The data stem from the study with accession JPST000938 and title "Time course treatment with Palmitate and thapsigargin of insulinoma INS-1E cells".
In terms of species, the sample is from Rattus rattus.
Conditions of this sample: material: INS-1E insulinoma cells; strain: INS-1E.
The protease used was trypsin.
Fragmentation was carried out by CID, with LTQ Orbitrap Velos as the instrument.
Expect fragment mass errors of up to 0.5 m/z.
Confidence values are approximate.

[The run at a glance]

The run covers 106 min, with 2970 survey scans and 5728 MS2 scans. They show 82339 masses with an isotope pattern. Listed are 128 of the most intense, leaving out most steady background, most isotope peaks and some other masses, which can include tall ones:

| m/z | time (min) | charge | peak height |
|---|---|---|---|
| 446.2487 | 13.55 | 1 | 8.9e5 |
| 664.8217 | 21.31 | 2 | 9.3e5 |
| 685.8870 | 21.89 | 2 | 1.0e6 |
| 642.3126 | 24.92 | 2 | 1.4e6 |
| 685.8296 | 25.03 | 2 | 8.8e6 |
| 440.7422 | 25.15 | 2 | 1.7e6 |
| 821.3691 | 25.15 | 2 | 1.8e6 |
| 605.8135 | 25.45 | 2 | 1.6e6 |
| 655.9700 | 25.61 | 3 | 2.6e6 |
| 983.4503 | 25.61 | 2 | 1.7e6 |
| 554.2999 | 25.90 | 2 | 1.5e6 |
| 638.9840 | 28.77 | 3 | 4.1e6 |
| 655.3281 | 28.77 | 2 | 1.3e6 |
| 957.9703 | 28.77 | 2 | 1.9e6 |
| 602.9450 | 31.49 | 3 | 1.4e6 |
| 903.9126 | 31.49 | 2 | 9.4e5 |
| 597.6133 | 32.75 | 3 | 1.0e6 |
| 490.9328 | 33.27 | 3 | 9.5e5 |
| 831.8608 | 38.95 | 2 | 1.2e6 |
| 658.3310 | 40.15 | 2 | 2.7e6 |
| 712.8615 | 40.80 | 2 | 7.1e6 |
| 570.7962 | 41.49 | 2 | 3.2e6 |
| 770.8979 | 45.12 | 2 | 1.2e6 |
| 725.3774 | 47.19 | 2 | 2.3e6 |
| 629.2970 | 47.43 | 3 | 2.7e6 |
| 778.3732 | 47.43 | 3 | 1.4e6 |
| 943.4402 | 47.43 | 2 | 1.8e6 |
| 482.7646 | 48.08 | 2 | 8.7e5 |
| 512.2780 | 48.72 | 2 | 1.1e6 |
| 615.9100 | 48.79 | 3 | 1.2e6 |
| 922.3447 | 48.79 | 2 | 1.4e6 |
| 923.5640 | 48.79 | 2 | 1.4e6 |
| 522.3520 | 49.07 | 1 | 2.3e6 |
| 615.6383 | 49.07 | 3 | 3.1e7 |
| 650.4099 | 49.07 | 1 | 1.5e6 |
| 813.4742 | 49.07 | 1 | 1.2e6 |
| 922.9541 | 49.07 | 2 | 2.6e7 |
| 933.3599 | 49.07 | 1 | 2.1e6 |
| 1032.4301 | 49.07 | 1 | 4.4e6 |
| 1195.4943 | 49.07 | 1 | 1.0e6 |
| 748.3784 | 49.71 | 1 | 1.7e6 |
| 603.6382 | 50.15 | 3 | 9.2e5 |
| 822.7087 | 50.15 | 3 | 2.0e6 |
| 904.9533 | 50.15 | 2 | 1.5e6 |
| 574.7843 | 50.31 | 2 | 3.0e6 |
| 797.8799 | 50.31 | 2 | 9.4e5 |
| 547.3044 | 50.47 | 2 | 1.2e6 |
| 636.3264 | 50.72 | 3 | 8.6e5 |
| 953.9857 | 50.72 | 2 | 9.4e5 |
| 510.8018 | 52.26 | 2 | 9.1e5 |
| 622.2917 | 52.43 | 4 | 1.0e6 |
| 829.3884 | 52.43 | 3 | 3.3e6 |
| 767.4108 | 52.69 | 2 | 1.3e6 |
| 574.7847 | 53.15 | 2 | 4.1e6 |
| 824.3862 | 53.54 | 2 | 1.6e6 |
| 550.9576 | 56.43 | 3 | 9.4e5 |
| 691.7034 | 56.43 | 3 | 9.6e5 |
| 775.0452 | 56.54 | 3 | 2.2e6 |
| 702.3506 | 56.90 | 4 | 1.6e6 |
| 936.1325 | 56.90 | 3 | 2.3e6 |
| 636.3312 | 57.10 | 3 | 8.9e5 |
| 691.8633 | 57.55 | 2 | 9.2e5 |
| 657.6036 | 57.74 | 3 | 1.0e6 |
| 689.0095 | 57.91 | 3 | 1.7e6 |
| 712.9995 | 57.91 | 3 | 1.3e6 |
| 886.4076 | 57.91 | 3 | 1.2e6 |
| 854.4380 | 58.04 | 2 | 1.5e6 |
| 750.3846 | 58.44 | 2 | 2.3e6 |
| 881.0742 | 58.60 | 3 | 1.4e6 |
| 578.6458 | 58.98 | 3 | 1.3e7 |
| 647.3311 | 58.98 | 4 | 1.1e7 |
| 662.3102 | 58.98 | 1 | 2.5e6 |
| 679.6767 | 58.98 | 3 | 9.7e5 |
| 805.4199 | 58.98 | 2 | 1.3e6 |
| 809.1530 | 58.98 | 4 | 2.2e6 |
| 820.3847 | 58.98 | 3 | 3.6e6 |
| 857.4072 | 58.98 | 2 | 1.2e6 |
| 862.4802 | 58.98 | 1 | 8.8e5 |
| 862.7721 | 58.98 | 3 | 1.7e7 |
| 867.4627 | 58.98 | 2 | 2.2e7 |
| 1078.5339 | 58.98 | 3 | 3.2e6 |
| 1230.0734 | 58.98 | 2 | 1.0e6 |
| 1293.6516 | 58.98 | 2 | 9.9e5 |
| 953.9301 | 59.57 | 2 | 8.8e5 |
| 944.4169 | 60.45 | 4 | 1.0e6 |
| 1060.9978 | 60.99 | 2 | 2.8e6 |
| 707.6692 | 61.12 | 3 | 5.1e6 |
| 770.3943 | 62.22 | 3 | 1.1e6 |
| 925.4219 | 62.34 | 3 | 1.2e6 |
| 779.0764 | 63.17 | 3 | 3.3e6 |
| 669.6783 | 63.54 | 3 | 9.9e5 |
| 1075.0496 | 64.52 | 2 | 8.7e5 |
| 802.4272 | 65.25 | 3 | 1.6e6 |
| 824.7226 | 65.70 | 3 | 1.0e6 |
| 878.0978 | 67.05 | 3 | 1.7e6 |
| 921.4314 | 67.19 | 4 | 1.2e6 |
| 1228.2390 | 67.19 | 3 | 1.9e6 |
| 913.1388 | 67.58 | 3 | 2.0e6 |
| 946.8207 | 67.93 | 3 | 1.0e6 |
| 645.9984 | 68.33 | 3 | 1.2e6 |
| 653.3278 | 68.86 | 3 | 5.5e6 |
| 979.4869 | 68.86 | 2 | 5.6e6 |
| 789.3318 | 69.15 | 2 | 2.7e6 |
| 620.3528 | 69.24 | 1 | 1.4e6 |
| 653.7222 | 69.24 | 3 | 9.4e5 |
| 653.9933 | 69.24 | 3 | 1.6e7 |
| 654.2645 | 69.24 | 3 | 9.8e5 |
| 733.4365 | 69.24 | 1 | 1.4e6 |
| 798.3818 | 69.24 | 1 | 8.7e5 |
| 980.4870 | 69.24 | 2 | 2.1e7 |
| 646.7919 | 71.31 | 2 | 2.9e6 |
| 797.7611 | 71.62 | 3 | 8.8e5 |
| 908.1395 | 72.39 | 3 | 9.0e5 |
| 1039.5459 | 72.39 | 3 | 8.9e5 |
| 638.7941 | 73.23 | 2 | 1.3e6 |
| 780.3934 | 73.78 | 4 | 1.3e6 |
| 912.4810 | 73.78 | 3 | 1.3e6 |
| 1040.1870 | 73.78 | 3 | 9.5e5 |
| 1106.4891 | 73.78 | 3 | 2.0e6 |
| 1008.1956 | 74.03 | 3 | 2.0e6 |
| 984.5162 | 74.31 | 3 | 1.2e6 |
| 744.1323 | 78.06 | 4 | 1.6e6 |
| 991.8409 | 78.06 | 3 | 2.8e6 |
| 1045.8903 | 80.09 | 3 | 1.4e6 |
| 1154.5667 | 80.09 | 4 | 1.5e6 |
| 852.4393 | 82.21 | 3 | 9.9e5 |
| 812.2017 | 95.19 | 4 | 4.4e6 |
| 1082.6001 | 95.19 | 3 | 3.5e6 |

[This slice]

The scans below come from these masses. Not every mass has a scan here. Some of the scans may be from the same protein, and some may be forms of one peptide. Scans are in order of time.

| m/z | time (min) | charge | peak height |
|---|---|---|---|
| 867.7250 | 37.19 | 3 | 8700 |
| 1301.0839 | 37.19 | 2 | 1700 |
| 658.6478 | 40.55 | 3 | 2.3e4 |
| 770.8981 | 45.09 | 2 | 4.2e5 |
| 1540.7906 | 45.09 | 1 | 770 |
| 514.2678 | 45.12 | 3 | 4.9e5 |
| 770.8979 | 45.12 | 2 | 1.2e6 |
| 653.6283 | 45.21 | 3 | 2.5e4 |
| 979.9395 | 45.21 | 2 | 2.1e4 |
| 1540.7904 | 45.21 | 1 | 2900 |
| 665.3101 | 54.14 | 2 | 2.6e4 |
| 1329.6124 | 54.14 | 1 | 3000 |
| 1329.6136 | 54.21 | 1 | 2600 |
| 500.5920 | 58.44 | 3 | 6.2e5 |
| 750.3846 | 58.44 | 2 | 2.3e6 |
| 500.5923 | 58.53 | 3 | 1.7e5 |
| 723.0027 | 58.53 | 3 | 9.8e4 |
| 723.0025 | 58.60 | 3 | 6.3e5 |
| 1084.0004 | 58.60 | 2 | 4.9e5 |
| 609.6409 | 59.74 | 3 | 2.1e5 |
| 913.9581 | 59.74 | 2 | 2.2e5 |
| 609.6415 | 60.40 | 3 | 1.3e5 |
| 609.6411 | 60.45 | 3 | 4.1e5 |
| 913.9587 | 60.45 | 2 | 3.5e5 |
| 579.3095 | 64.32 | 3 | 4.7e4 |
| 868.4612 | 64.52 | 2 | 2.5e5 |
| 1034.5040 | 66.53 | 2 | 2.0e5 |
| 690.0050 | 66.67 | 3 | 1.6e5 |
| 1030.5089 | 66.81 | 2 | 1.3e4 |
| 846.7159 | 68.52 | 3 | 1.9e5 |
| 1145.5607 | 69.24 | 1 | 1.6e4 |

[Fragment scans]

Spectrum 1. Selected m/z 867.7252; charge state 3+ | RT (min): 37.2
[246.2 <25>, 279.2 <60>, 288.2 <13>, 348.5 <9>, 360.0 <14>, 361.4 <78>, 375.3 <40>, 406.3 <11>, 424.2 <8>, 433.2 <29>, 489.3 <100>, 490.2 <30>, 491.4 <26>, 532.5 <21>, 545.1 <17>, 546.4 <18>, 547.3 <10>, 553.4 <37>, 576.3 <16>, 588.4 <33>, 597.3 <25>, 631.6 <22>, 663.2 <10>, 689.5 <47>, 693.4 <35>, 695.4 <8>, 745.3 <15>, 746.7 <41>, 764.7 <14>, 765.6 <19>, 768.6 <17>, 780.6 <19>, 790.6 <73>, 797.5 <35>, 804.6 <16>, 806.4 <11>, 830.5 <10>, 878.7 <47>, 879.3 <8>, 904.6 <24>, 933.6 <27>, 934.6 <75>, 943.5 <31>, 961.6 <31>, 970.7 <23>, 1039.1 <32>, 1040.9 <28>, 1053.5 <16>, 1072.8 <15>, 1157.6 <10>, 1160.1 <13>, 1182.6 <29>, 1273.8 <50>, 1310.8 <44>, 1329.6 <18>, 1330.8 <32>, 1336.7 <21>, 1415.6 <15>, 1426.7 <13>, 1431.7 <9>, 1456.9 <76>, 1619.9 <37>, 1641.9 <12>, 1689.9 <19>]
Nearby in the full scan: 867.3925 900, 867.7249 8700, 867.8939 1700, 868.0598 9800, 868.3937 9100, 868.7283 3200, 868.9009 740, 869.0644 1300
Ions assigned: a1 348.5, y3 361.4, y4 489.3, y4 isotope 490.2, y5 588.4, y6 689.5, b4 765.6, y7 790.6, b5 878.7, y8 904.6, y9 961.6, b9 1310.8
Plausible peptides: {"[+304.2054]-ADC[+57.0215]NISSEENTDGNTTVQGER": "99%"}
Source protein: Pleckstrin homology domain-containing family A member 8 (Plekha8, D3ZY60, Rattus norvegicus)

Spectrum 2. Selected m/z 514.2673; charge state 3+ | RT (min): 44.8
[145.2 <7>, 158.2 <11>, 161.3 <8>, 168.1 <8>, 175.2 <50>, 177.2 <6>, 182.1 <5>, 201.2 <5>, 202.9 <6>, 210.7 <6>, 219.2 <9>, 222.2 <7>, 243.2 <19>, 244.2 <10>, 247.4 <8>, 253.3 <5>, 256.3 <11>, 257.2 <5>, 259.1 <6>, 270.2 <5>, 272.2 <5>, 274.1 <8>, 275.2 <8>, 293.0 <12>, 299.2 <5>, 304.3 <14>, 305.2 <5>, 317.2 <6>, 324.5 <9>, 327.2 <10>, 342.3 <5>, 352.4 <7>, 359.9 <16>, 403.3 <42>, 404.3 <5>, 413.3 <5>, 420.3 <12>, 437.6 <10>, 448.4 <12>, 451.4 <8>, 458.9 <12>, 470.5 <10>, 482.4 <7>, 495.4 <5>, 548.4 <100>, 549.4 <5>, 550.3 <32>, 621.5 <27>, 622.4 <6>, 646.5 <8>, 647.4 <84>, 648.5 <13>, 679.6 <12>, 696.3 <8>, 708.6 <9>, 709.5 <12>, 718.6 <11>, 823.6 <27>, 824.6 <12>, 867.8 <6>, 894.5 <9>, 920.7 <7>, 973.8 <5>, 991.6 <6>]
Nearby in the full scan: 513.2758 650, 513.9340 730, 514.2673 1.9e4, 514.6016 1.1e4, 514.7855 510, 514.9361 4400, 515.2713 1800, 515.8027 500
Ions assigned: y1-NH3 158.2, y1 175.2, y2 304.3, b3(2+) 324.5, b4(2+) 359.9, y3 403.3, y3 isotope 404.3, b1 420.3, b2 548.4, b2 isotope 549.4, y4 550.3, y5 621.5, y5 isotope 622.4, b3 647.4, b3 isotope 648.5, y6 708.6, b4 718.6, y7 823.6, y7 isotope 824.6, y8 894.5, b6 920.7, b7 991.6
Plausible peptides: {"[+304.2054]-DQVAN[+0.9840]SAFVER": "90%"}
Source protein: Heat shock protein HSP 90-alpha (Hsp90aa1, P82995, Rattus norvegicus)

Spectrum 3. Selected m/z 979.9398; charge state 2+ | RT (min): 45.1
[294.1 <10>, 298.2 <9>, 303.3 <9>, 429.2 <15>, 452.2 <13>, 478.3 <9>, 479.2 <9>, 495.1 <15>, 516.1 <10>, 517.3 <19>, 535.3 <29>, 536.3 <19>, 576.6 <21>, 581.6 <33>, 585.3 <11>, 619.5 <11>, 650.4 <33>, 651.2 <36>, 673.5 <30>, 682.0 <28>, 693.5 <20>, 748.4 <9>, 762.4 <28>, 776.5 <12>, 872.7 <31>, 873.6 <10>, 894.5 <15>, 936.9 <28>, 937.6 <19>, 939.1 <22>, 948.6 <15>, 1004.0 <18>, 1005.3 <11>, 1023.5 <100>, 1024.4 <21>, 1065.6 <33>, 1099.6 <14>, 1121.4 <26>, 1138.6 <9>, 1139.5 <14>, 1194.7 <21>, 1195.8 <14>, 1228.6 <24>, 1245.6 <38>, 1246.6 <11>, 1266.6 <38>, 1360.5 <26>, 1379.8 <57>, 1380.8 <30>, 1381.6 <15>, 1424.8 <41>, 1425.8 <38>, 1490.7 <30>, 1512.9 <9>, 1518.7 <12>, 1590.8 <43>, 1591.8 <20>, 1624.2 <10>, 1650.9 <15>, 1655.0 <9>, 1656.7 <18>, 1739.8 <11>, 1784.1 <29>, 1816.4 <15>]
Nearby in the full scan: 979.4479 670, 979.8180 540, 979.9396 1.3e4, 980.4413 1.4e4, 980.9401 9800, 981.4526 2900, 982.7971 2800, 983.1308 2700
Ions assigned: y4 535.3, y5 650.4, b3 693.5, y6-NH3 748.4, y7 894.5, y8 1023.5, y8 isotope 1024.4, b6 1065.6, y9 1138.6, b7 1194.7, b7 isotope 1195.8, y10 1266.6, y11 1379.8, y11 isotope 1380.8, b9 1424.8, b9 isotope 1425.8, y12-NH3 1490.7
Plausible peptides: {"[+304.2054]-M[+15.9949]QLQDEEDDSLC[+57.0215]R": "99%"}
Source protein: E3 ubiquitin-protein ligase RNF34 (Rnf34, Q6AYH3, Rattus norvegicus)

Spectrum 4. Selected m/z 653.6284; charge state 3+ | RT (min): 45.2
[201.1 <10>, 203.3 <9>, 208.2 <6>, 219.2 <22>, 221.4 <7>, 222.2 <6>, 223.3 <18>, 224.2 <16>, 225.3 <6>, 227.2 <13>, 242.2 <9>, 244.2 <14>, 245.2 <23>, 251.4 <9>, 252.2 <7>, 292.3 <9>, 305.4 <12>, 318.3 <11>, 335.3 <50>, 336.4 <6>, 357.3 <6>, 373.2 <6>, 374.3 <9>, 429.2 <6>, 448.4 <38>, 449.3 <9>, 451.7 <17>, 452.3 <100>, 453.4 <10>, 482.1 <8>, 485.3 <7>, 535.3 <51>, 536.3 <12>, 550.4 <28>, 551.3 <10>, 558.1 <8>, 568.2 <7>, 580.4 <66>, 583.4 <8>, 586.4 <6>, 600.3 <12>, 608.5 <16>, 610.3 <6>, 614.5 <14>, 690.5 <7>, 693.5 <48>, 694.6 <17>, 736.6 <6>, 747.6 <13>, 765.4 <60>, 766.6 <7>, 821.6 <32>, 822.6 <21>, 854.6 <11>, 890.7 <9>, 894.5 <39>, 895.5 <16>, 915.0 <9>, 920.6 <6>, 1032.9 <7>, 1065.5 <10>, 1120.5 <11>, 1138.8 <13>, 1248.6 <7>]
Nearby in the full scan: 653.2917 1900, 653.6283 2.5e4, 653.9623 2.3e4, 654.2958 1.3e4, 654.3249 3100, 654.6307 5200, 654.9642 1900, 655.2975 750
Same neutral mass as scan 3, in a different charge state and at about the same time. Shared peaks include that scan's b3, b6, y4 and y7.
Ions assigned: y2-NH3 318.3, y2 335.3, y6-H2O(2+) 374.3, y3 448.4, y3 isotope 449.3, b1 452.3, b1 isotope 453.4, y4 535.3, y4 isotope 536.3, b2 580.4, y11(2+) 690.5, b3 693.5, b3 isotope 694.6, b10-H2O(2+) 747.6, y6 765.4, y6 isotope 766.6, b4 821.6, b4 isotope 822.6, y7 894.5, y7 isotope 895.5, b6 1065.5, y9-H2O 1120.5, y10-H2O 1248.6
Plausible peptides: {"[+304.2054]-M[+15.9949]QLQDEEDDSLC[+57.0215]R": "99%"}
Source protein: E3 ubiquitin-protein ligase RNF34 (Rnf34, Q6AYH3, Rattus norvegicus)

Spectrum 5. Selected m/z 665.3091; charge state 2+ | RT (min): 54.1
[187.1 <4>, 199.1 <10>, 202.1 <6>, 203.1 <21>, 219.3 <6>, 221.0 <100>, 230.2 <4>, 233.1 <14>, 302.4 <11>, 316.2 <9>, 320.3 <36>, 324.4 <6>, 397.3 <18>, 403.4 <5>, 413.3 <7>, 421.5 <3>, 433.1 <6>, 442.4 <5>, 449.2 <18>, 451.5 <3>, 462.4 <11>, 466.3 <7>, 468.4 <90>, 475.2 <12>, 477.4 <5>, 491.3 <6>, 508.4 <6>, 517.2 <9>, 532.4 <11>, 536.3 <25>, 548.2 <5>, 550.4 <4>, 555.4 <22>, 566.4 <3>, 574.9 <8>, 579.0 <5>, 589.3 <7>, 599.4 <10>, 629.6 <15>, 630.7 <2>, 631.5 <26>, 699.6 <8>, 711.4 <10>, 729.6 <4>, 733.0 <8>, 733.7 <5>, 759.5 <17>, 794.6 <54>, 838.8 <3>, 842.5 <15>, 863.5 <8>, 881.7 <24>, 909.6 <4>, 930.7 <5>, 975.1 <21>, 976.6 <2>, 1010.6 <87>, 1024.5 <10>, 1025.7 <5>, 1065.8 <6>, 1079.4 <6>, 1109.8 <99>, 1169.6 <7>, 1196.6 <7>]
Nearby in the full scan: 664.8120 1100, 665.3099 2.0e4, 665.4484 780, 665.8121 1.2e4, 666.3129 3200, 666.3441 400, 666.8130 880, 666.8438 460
Ions assigned: y2-H2O 203.1, y2 221.0, y3-H2O 302.4, y3 320.3, y4 449.2, b1 468.4, y5 536.3, b2 631.5, y6 699.6, b3 794.6, b4-H2O 863.5, b4 881.7, b5 1010.6, b6 1109.8, b7 1196.6
Plausible peptides: {"[+304.2054]-YYYSEVSD": "99%"}
Source protein: MIF4G domain-containing protein (Mif4gd, Q6AXU7, Rattus norvegicus)

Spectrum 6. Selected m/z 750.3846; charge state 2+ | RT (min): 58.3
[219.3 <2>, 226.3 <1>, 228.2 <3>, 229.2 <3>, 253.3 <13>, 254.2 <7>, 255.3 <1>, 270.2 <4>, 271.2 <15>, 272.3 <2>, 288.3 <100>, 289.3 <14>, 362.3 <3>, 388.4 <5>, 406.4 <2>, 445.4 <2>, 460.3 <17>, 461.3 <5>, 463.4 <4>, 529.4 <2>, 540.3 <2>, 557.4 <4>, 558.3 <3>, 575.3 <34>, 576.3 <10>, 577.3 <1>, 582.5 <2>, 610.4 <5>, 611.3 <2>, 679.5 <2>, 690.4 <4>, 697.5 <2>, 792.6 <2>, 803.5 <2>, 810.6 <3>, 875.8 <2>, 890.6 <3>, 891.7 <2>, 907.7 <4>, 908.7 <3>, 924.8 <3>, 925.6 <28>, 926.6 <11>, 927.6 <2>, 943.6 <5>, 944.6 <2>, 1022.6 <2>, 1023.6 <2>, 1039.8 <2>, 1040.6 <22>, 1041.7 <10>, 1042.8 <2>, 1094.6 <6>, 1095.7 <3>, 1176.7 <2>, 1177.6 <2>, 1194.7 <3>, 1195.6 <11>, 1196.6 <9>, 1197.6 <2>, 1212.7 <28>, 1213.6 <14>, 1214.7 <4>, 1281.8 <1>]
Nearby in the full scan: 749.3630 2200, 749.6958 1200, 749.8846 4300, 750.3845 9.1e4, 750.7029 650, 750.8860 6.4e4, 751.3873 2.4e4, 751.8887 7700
Ions assigned: y2-H2O 270.2, y2-NH3 271.2, y2 288.3, b1 406.4, b2-H2O 445.4, y4 460.3, y4 isotope 461.3, b2 463.4, y5-H2O 557.4, y5 575.3, y5 isotope 576.3, a3 582.5, b3 610.4, b3 isotope 611.3, b4-H2O 679.5, y6 690.4, b4 697.5, b5-H2O 792.6, y7 803.5, b5 810.6, y8 890.6, y8 isotope 891.7, b6-H2O 907.7, b6-H2O isotope 908.7, b6 925.6, b6 isotope 926.6, b7-H2O 1022.6, b7 1040.6, b7 isotope 1041.7, y10 1094.6, y10 isotope 1095.7, b9-H2O 1194.7, b9-NH3 1195.6, b9-NH3 isotope 1196.6, b9 1212.7, b9 isotope 1213.6
Plausible peptides: {"[+304.2054]-TGFSLDN[+0.9840]GDLR": "98%"}
Source protein: NSFL1 cofactor p47 (Nsfl1c, O35987, Rattus norvegicus)

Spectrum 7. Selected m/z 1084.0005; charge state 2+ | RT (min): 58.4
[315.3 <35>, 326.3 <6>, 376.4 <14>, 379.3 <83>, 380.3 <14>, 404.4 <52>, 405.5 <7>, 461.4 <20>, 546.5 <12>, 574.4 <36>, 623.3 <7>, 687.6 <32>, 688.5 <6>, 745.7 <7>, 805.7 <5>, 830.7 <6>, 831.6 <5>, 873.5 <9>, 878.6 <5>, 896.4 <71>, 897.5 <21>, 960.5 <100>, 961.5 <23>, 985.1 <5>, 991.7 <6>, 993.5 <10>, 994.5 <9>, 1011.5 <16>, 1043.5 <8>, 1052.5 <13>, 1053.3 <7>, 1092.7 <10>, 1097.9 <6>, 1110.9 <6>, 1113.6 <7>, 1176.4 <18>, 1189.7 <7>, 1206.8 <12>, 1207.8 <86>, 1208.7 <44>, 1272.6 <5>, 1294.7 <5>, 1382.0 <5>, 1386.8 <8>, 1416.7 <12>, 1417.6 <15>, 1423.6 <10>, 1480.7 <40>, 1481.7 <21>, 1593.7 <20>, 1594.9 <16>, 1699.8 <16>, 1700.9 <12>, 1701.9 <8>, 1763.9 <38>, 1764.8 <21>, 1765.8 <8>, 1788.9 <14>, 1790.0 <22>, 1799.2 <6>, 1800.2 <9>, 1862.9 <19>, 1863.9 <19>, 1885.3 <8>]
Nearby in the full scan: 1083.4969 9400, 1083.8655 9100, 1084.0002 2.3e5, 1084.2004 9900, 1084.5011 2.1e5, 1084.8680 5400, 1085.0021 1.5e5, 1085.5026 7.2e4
Ions assigned: a1 376.4, y3 379.3, y3 isotope 380.3, b1 404.4, b1 isotope 405.5, b2 461.4, a3 546.5, b3 574.4, y5 623.3, b4 687.6, b4 isotope 688.5, b6 831.6, y7 873.5, y8 960.5, y8 isotope 961.5, b7 991.7, b8 1092.7, y10 1176.4, b9-H2O 1189.7, b9 1207.8, b9 isotope 1208.7, b10 1294.7, b11 1382.0, y12 1423.6, y13 1480.7, y13 isotope 1481.7, y14 1593.7, y14 isotope 1594.9, y16 1763.9, y16 isotope 1764.8, b14 1788.9
Plausible peptides: {"[+304.2054]-VGLIGSC[+57.0215]TN[+0.9840]SSYEDM[+15.9949]GR": "99%"}
Source protein: Aconitate hydratase, mitochondrial (Aco2, Q9ER34, Rattus norvegicus)

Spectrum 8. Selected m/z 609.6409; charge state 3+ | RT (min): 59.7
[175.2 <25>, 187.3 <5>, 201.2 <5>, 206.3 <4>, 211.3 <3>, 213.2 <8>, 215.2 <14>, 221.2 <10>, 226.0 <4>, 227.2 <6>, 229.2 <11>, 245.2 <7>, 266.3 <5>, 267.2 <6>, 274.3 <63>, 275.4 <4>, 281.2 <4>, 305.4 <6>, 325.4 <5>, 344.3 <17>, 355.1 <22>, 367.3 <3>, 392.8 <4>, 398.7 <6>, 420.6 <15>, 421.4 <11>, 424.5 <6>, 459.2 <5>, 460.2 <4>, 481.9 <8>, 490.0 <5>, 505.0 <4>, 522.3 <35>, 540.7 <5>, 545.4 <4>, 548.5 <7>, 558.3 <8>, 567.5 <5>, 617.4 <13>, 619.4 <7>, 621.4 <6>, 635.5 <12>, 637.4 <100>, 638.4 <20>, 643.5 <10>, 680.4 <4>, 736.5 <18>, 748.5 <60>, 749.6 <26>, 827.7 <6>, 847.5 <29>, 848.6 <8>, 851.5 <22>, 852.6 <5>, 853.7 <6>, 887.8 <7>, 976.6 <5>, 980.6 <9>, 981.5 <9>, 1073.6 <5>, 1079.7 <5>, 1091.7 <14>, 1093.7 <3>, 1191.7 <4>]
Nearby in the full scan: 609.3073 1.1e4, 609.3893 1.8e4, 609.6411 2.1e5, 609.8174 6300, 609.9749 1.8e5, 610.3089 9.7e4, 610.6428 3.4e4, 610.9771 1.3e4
Ions assigned: y1 175.2, y2 274.3, y3 421.4, y4 522.3, b2 548.5, b3-H2O 617.4, y5-H2O 619.4, b3 635.5, y5 637.4, y5 isotope 638.4, y6 736.5, b4 748.5, b4 isotope 749.6, b5 847.5, b5 isotope 848.6, y7 851.5, y7 isotope 852.6, b6 976.6, y8 980.6, y9 1079.7, b7 1091.7
Plausible peptides: {"[+304.2054]-DQSLVEDVDTM[+15.9949]VR": "99%"}
Source protein: Putative phospholipase B-like 2 (Plbd2, Q4QQW8, Rattus norvegicus)

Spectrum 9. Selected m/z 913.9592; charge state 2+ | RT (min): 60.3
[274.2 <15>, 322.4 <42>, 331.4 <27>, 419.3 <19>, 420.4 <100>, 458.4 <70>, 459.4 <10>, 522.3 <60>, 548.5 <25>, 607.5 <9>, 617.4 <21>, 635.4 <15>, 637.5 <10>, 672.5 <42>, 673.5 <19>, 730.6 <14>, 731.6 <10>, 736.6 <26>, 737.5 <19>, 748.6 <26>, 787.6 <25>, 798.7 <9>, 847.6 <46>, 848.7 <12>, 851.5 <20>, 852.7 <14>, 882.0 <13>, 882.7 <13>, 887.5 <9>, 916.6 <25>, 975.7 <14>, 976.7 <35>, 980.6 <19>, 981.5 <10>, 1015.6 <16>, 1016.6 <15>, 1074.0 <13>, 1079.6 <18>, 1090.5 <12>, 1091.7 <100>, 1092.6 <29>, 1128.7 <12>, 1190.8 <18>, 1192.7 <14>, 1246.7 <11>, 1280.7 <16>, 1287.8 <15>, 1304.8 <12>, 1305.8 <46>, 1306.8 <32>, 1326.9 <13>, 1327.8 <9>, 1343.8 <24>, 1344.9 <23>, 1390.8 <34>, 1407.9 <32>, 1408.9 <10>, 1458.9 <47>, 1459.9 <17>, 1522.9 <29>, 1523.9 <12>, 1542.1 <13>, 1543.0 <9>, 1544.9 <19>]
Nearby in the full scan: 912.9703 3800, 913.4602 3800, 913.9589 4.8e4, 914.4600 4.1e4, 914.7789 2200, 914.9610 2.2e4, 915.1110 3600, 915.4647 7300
The same neutral mass as scan 8, in a different charge state. The peaks in common include that scan's b7, y2, y4, y5, y6, y7, y8 and y9.
Ions assigned: y2 274.2, b1 420.4, y4 522.3, b2 548.5, a3 607.5, b3-H2O 617.4, b3 635.4, y5 637.5, b4-H2O 730.6, y6 736.6, b4 748.6, b5 847.6, b5 isotope 848.7, y7 851.5, y7 isotope 852.7, b6 976.7, y8 980.6, y8 isotope 981.5, y9 1079.6, b7 1091.7, b7 isotope 1092.6, b8 1190.8, y10 1192.7, b9-H2O 1287.8, b9 1305.8, b9 isotope 1306.8, y12-NH3 1390.8, y12 1407.9, y12 isotope 1408.9
Plausible peptides: {"[+304.2054]-DQSLVEDVDTM[+15.9949]VR": "99%"}
Source protein: Putative phospholipase B-like 2 (Plbd2, Q4QQW8, Rattus norvegicus)

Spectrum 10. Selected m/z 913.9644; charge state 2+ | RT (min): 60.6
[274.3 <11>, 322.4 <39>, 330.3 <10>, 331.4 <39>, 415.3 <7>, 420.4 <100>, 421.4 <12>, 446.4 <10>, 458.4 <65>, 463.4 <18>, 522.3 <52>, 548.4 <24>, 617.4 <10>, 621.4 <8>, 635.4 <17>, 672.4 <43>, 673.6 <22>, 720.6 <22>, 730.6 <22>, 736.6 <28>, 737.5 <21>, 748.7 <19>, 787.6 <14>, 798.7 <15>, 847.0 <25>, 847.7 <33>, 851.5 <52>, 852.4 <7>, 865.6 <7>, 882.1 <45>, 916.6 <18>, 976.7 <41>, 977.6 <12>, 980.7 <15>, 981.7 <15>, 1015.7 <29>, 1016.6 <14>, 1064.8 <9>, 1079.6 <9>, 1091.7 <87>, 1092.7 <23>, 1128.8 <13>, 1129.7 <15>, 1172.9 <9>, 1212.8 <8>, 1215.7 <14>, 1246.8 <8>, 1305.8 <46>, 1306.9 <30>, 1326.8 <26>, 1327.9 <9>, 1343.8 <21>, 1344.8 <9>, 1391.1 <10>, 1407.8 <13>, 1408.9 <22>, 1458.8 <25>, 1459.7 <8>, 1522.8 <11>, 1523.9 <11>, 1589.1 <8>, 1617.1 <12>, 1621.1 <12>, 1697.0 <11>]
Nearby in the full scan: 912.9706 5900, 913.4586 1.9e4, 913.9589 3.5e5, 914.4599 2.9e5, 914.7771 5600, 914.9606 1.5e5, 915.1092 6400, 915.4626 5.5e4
The same precursor as scan 9 and at about the same time. The peaks in common include that scan's b9, y2, y4, y6, y7, y8, y9 and y12.
Ions assigned: y2 274.3, b1 420.4, y3 421.4, y4 522.3, b2 548.4, b3-H2O 617.4, b3 635.4, a4 720.6, b4-H2O 730.6, y6 736.6, b5 847.7, y7 851.5, y7 isotope 852.4, b6 976.7, b6 isotope 977.6, y8 980.7, y9 1079.6, b7 1091.7, b7 isotope 1092.7, b9 1305.8, b9 isotope 1306.9, y12 1407.8
Plausible peptides: {"[+304.2054]-DQSLVEDVDTM[+15.9949]VR": "90%"}
Source protein: Putative phospholipase B-like 2 (Plbd2, Q4QQW8, Rattus norvegicus)

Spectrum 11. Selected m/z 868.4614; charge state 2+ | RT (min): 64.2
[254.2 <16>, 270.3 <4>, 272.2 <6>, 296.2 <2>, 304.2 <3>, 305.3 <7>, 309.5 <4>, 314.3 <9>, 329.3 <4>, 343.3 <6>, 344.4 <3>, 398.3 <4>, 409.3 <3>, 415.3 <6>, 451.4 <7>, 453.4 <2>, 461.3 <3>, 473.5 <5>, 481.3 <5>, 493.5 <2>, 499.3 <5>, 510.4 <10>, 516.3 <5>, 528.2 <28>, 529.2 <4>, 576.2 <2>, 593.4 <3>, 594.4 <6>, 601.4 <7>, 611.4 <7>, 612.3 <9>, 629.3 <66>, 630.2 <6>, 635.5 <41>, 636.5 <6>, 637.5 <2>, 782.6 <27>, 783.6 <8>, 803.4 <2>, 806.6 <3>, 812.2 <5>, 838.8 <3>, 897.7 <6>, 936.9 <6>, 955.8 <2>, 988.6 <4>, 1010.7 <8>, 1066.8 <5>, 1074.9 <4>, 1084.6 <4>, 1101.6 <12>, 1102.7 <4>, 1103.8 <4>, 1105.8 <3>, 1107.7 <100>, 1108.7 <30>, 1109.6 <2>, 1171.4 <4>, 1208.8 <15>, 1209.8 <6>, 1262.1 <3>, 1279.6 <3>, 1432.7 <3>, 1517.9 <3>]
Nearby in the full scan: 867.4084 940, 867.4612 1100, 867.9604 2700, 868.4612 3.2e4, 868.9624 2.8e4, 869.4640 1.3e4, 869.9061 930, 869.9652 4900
Ions assigned: b3-H2O 254.2, b3 272.2, b4 343.3, y1 451.4, b6-H2O 510.4, b6 528.2, b6 isotope 529.2, a7 601.4, b7-H2O 611.4, b7-NH3 612.3, b7 629.3, b7 isotope 630.2, y3 635.5, y3 isotope 636.5, y4 782.6, y4 isotope 783.6, y5 897.7, y6 1010.7, b11-NH3 1084.6, b11 1101.6, b11 isotope 1102.7, y7 1107.7, y7 isotope 1108.7, y8 1208.8, y8 isotope 1209.8
Plausible peptides: {"[+42.0106]-ATGANATPLDFPSK[+304.2054]": "99%"}
Source protein: Splicing factor 1 (Sf1, A0A8I6G7I2, Rattus norvegicus)

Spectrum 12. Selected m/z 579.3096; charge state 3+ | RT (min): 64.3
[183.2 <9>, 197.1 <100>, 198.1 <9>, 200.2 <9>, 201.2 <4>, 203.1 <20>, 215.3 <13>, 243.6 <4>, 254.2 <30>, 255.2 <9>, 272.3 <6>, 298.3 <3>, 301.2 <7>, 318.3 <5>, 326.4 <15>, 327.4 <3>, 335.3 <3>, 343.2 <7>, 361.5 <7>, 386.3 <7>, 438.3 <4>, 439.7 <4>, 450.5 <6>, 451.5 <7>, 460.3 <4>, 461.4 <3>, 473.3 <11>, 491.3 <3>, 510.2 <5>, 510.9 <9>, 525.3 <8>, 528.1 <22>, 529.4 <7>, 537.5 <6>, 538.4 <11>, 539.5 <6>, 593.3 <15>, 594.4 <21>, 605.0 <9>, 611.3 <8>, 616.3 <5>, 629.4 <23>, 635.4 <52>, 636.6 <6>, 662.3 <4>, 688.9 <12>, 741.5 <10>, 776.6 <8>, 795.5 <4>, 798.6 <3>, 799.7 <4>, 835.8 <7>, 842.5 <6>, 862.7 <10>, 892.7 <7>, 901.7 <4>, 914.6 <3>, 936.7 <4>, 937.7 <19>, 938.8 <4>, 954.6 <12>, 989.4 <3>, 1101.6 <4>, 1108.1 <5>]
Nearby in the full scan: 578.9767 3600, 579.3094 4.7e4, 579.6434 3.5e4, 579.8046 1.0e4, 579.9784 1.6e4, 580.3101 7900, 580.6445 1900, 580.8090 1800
Same neutral mass as scan 11, at another charge and at about the same time. Shared peaks include scan 11's b3, b4, b6, b7, b11, y1 and y3.
Ions assigned: b2-H2O 197.1, b2 215.3, b3-H2O 254.2, b3 272.3, y3(2+) 318.3, b4 343.2, y1 451.5, b6-H2O 510.2, b6 528.1, y2 538.4, y8(2+) 605.0, b7-H2O 611.3, b7 629.4, y3 635.4, b10 954.6, b11 1101.6
Plausible peptides: {"[+42.0106]-ATGANATPLDFPSK[+304.2054]": "99%"}
Source protein: Splicing factor 1 (Sf1, A0A8I6G7I2, Rattus norvegicus)

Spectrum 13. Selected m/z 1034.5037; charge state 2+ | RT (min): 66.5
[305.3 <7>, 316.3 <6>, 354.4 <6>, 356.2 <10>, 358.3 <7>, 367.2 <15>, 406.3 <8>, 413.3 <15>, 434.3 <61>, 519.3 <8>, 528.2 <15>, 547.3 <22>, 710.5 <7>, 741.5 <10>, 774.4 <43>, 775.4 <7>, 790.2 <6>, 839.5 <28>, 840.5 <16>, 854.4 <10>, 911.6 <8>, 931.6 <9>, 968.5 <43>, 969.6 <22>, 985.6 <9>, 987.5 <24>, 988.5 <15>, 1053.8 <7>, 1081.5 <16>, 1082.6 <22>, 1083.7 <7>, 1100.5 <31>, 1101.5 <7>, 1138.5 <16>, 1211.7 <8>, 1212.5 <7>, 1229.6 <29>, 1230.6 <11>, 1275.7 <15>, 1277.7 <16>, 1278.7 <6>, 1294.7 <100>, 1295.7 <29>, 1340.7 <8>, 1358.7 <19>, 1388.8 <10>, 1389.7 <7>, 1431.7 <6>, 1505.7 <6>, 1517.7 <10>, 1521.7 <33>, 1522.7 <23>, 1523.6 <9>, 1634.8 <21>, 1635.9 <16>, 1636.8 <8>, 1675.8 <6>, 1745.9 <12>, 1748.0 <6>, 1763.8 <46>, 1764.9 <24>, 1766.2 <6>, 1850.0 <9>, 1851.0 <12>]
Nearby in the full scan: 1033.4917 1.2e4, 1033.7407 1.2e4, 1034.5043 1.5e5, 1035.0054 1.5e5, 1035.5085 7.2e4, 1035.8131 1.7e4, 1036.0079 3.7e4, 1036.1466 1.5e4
Ions assigned: a1 406.3, b1 434.3, a2 519.3, b2 547.3, b3 710.5, y7 774.4, y7 isotope 775.4, b4 839.5, b4 isotope 840.5, b13(2+) 911.6, b5 968.5, b5 isotope 969.6, y9 987.5, y9 isotope 988.5, a6 1053.8, b6 1081.5, y10-H2O 1082.6, y10-H2O isotope 1083.7, y10 1100.5, y10 isotope 1101.5, b7 1138.5, y11 1229.6, y11 isotope 1230.6, b8-NH3 1277.7, b8-NH3 isotope 1278.7, b8 1294.7, b8 isotope 1295.7, y12-H2O 1340.7, y12 1358.7, b10-NH3 1431.7, y13 1521.7, y13 isotope 1522.7, y14 1634.8, y14 isotope 1635.9
Plausible peptides: {"[+304.2054]-EIYEELGRPGEEDLD": "99%"}
Source protein: Zinc finger MYM-type containing 3 (Zmym3, A0A8I6A895, Rattus norvegicus)

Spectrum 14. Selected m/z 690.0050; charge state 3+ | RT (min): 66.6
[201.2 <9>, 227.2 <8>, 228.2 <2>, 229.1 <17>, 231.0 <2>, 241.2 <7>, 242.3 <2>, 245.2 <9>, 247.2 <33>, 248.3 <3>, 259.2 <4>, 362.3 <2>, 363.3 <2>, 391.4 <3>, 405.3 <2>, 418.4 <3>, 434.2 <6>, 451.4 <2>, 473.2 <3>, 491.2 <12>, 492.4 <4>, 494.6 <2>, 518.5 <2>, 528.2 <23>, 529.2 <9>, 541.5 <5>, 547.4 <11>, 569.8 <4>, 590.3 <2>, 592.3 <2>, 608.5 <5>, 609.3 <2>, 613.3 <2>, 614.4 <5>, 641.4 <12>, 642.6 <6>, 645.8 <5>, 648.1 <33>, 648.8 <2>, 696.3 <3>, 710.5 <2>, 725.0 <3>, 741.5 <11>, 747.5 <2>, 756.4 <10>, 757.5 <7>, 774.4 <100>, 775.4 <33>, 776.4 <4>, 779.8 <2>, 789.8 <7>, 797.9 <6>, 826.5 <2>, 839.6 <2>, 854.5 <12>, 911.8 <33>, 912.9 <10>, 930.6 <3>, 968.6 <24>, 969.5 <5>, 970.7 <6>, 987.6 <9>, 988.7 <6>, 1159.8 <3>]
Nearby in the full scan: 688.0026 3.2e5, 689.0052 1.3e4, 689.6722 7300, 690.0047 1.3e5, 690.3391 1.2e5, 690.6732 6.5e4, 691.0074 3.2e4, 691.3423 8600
The same neutral mass as scan 13, in a different charge state and at about the same time. Shared peaks include that scan's b1, b2, b3, b4, b5, b13(2+), y7 and y9.
Ions assigned: y2-H2O 229.1, y2 247.2, y3 362.3, b1 434.2, y4-H2O 473.2, y4 491.2, y9(2+) 494.6, b2 547.4, b8(2+) 648.1, b3 710.5, b10(2+) 725.0, y7-H2O 756.4, y7 774.4, y7 isotope 775.4, b4 839.6, b13(2+) 911.8, y8 930.6, b5 968.6, y9 987.6, y9 isotope 988.7
Plausible peptides: {"[+304.2054]-EIYEELGRPGEEDLD": "99%"}
Source protein: Zinc finger MYM-type containing 3 (Zmym3, A0A8I6A895, Rattus norvegicus)

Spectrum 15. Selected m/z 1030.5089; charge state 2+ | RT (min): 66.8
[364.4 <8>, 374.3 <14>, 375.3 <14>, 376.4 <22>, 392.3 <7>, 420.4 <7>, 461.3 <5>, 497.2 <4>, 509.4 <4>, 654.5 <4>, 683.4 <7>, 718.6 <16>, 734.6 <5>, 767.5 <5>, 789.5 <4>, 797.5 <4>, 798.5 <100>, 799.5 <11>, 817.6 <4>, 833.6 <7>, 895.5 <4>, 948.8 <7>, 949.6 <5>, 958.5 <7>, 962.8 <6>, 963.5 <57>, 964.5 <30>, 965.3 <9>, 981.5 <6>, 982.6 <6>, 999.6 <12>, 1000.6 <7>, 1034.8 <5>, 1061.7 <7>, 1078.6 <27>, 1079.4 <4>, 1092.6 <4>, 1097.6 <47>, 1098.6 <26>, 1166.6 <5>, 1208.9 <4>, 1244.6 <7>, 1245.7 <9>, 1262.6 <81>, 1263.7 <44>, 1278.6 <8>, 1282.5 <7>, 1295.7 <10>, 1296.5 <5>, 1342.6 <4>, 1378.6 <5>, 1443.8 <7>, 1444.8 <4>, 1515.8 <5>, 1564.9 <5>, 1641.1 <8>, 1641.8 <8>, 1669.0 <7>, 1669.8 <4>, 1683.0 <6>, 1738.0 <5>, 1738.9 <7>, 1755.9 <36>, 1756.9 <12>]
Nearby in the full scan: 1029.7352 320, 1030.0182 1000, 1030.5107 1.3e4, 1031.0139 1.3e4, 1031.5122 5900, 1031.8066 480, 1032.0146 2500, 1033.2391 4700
Ions assigned: a1 364.4, y3 375.3, b1 392.3, b3 683.4, b4 798.5, b4 isotope 799.5, b5 895.5, y8 963.5, y9 1078.6, b7 1097.6, b7 isotope 1098.6, y11-H2O 1244.6, y11-NH3 1245.7, y11 1262.6, y11 isotope 1263.7, b9-H2O 1278.6, b10 1443.8, b10 isotope 1444.8, b13-NH3 1755.9, b13-NH3 isotope 1756.9
Plausible peptides: {"[+304.2054]-SYQDPSN[+0.9840]AQFLESIR": "90%"}
Source protein: NSFL1 cofactor p47 (Nsfl1c, O35987, Rattus norvegicus)

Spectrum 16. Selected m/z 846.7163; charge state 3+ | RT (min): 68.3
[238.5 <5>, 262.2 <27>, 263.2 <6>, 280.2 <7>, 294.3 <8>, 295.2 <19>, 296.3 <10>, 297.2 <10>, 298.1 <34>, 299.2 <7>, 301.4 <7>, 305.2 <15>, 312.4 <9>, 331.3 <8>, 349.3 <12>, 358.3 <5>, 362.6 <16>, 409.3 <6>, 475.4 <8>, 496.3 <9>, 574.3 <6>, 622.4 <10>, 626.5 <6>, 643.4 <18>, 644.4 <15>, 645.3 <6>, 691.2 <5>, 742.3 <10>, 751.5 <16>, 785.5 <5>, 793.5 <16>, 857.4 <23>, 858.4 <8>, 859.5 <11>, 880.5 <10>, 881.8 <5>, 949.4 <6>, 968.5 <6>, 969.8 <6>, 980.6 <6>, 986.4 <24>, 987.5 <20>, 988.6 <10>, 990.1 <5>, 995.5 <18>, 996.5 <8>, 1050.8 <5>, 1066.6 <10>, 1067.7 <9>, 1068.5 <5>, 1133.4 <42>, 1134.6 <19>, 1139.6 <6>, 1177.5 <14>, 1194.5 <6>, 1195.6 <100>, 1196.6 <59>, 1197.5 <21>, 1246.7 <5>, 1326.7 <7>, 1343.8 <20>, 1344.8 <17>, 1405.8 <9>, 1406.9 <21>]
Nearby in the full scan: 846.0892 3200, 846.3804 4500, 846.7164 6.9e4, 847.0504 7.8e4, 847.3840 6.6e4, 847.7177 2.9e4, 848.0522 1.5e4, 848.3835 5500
Ions assigned: y2 262.2, y3-H2O 331.3, y3 349.3, b2 475.4, b3 622.4, y5 643.4, y6 742.3, b4 751.5, y7 857.4, y7 isotope 858.4, b5 880.5, y8-H2O 968.5, y8 986.4, b6 995.5, b6 isotope 996.5, b7 1066.6, y9 1133.4, y9 isotope 1134.6, b8-H2O 1177.5, b8 1195.6, b8 isotope 1196.6, y10 1246.7, y11-NH3 1326.7, y11 1343.8, y11 isotope 1344.8, b10 1405.8
Plausible peptides: {"[+304.2054]-GLM[+15.9949]EEDAEPIFEDVM[+31.9898]MSSR": "50%", "[+304.2054]-GLM[+15.9949]EEDAEPIFEDVMM[+31.9898]SSR": "40%"}
Localization is not certain.
Source protein: Cohesin subunit SA (Stag1, A0A8I6ADB5, Rattus norvegicus)

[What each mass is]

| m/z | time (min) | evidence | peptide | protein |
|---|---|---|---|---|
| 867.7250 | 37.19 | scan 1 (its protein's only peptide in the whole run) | [+304.2054]-ADC[+57.0215]NISSEENTDGNTTVQGER | Plekha8 (rests on one peptide) |
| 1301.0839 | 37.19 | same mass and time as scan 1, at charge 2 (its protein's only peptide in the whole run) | [+304.2054]-ADC[+57.0215]NISSEENTDGNTTVQGER | Plekha8 (rests on one peptide) |
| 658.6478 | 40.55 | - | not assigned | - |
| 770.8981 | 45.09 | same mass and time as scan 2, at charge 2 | [+304.2054]-DQVAN[+0.9840]SAFVER | Hsp90aa1 |
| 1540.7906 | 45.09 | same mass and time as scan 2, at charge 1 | [+304.2054]-DQVAN[+0.9840]SAFVER | Hsp90aa1 |
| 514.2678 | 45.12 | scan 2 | [+304.2054]-DQVAN[+0.9840]SAFVER | Hsp90aa1 |
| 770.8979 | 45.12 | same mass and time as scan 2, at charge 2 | [+304.2054]-DQVAN[+0.9840]SAFVER | Hsp90aa1 |
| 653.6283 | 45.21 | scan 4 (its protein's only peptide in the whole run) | [+304.2054]-M[+15.9949]QLQDEEDDSLC[+57.0215]R | Rnf34 (rests on one peptide) |
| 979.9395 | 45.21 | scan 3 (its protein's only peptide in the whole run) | [+304.2054]-M[+15.9949]QLQDEEDDSLC[+57.0215]R | Rnf34 (rests on one peptide) |
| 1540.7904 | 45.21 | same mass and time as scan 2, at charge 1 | [+304.2054]-DQVAN[+0.9840]SAFVER | Hsp90aa1 |
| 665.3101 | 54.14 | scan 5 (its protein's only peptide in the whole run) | [+304.2054]-YYYSEVSD | Mif4gd (rests on one peptide) |
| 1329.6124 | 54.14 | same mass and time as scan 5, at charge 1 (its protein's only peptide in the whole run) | [+304.2054]-YYYSEVSD | Mif4gd (rests on one peptide) |
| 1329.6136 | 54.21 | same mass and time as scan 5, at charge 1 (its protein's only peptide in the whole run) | [+304.2054]-YYYSEVSD | Mif4gd (rests on one peptide) |
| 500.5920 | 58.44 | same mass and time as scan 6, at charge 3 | [+304.2054]-TGFSLDN[+0.9840]GDLR | Nsfl1c |
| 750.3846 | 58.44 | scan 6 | [+304.2054]-TGFSLDN[+0.9840]GDLR | Nsfl1c |
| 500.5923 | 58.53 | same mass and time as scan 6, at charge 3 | [+304.2054]-TGFSLDN[+0.9840]GDLR | Nsfl1c |
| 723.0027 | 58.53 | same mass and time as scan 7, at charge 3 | [+304.2054]-VGLIGSC[+57.0215]TN[+0.9840]SSYEDM[+15.9949]GR | Aco2 |
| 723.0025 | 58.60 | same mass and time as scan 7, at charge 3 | [+304.2054]-VGLIGSC[+57.0215]TN[+0.9840]SSYEDM[+15.9949]GR | Aco2 |
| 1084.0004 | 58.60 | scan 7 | [+304.2054]-VGLIGSC[+57.0215]TN[+0.9840]SSYEDM[+15.9949]GR | Aco2 |
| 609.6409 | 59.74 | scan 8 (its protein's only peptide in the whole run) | [+304.2054]-DQSLVEDVDTM[+15.9949]VR | Plbd2 (rests on one peptide) |
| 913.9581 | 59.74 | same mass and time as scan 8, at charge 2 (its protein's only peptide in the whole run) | [+304.2054]-DQSLVEDVDTM[+15.9949]VR | Plbd2 (rests on one peptide) |
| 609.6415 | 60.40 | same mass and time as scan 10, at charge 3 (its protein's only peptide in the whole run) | [+304.2054]-DQSLVEDVDTM[+15.9949]VR | Plbd2 (rests on one peptide) |
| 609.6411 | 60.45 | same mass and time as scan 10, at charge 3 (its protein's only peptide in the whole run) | [+304.2054]-DQSLVEDVDTM[+15.9949]VR | Plbd2 (rests on one peptide) |
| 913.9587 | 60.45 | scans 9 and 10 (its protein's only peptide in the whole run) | [+304.2054]-DQSLVEDVDTM[+15.9949]VR | Plbd2 (rests on one peptide) |
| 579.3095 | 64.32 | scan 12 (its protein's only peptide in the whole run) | [+42.0106]-ATGANATPLDFPSK[+304.2054] | Sf1 (rests on one peptide) |
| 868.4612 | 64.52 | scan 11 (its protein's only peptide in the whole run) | [+42.0106]-ATGANATPLDFPSK[+304.2054] | Sf1 (rests on one peptide) |
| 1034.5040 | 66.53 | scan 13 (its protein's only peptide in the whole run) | [+304.2054]-EIYEELGRPGEEDLD | Zmym3 (rests on one peptide) |
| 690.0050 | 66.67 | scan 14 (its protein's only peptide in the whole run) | [+304.2054]-EIYEELGRPGEEDLD | Zmym3 (rests on one peptide) |
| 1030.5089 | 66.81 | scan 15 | [+304.2054]-SYQDPSN[+0.9840]AQFLESIR | Nsfl1c |
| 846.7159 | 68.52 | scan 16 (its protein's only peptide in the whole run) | [+304.2054]-GLM[+15.9949]EEDAEPIFEDVM[+31.9898]MSSR (site uncertain) | Stag1 (rests on one peptide) |
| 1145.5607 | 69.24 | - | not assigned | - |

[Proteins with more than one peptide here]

- Scans 6 and 15: 2 peptides of NSFL1 cofactor p47 (Nsfl1c, O35987, Rattus norvegicus). These scans cover residues 189-214 of its 370 residues.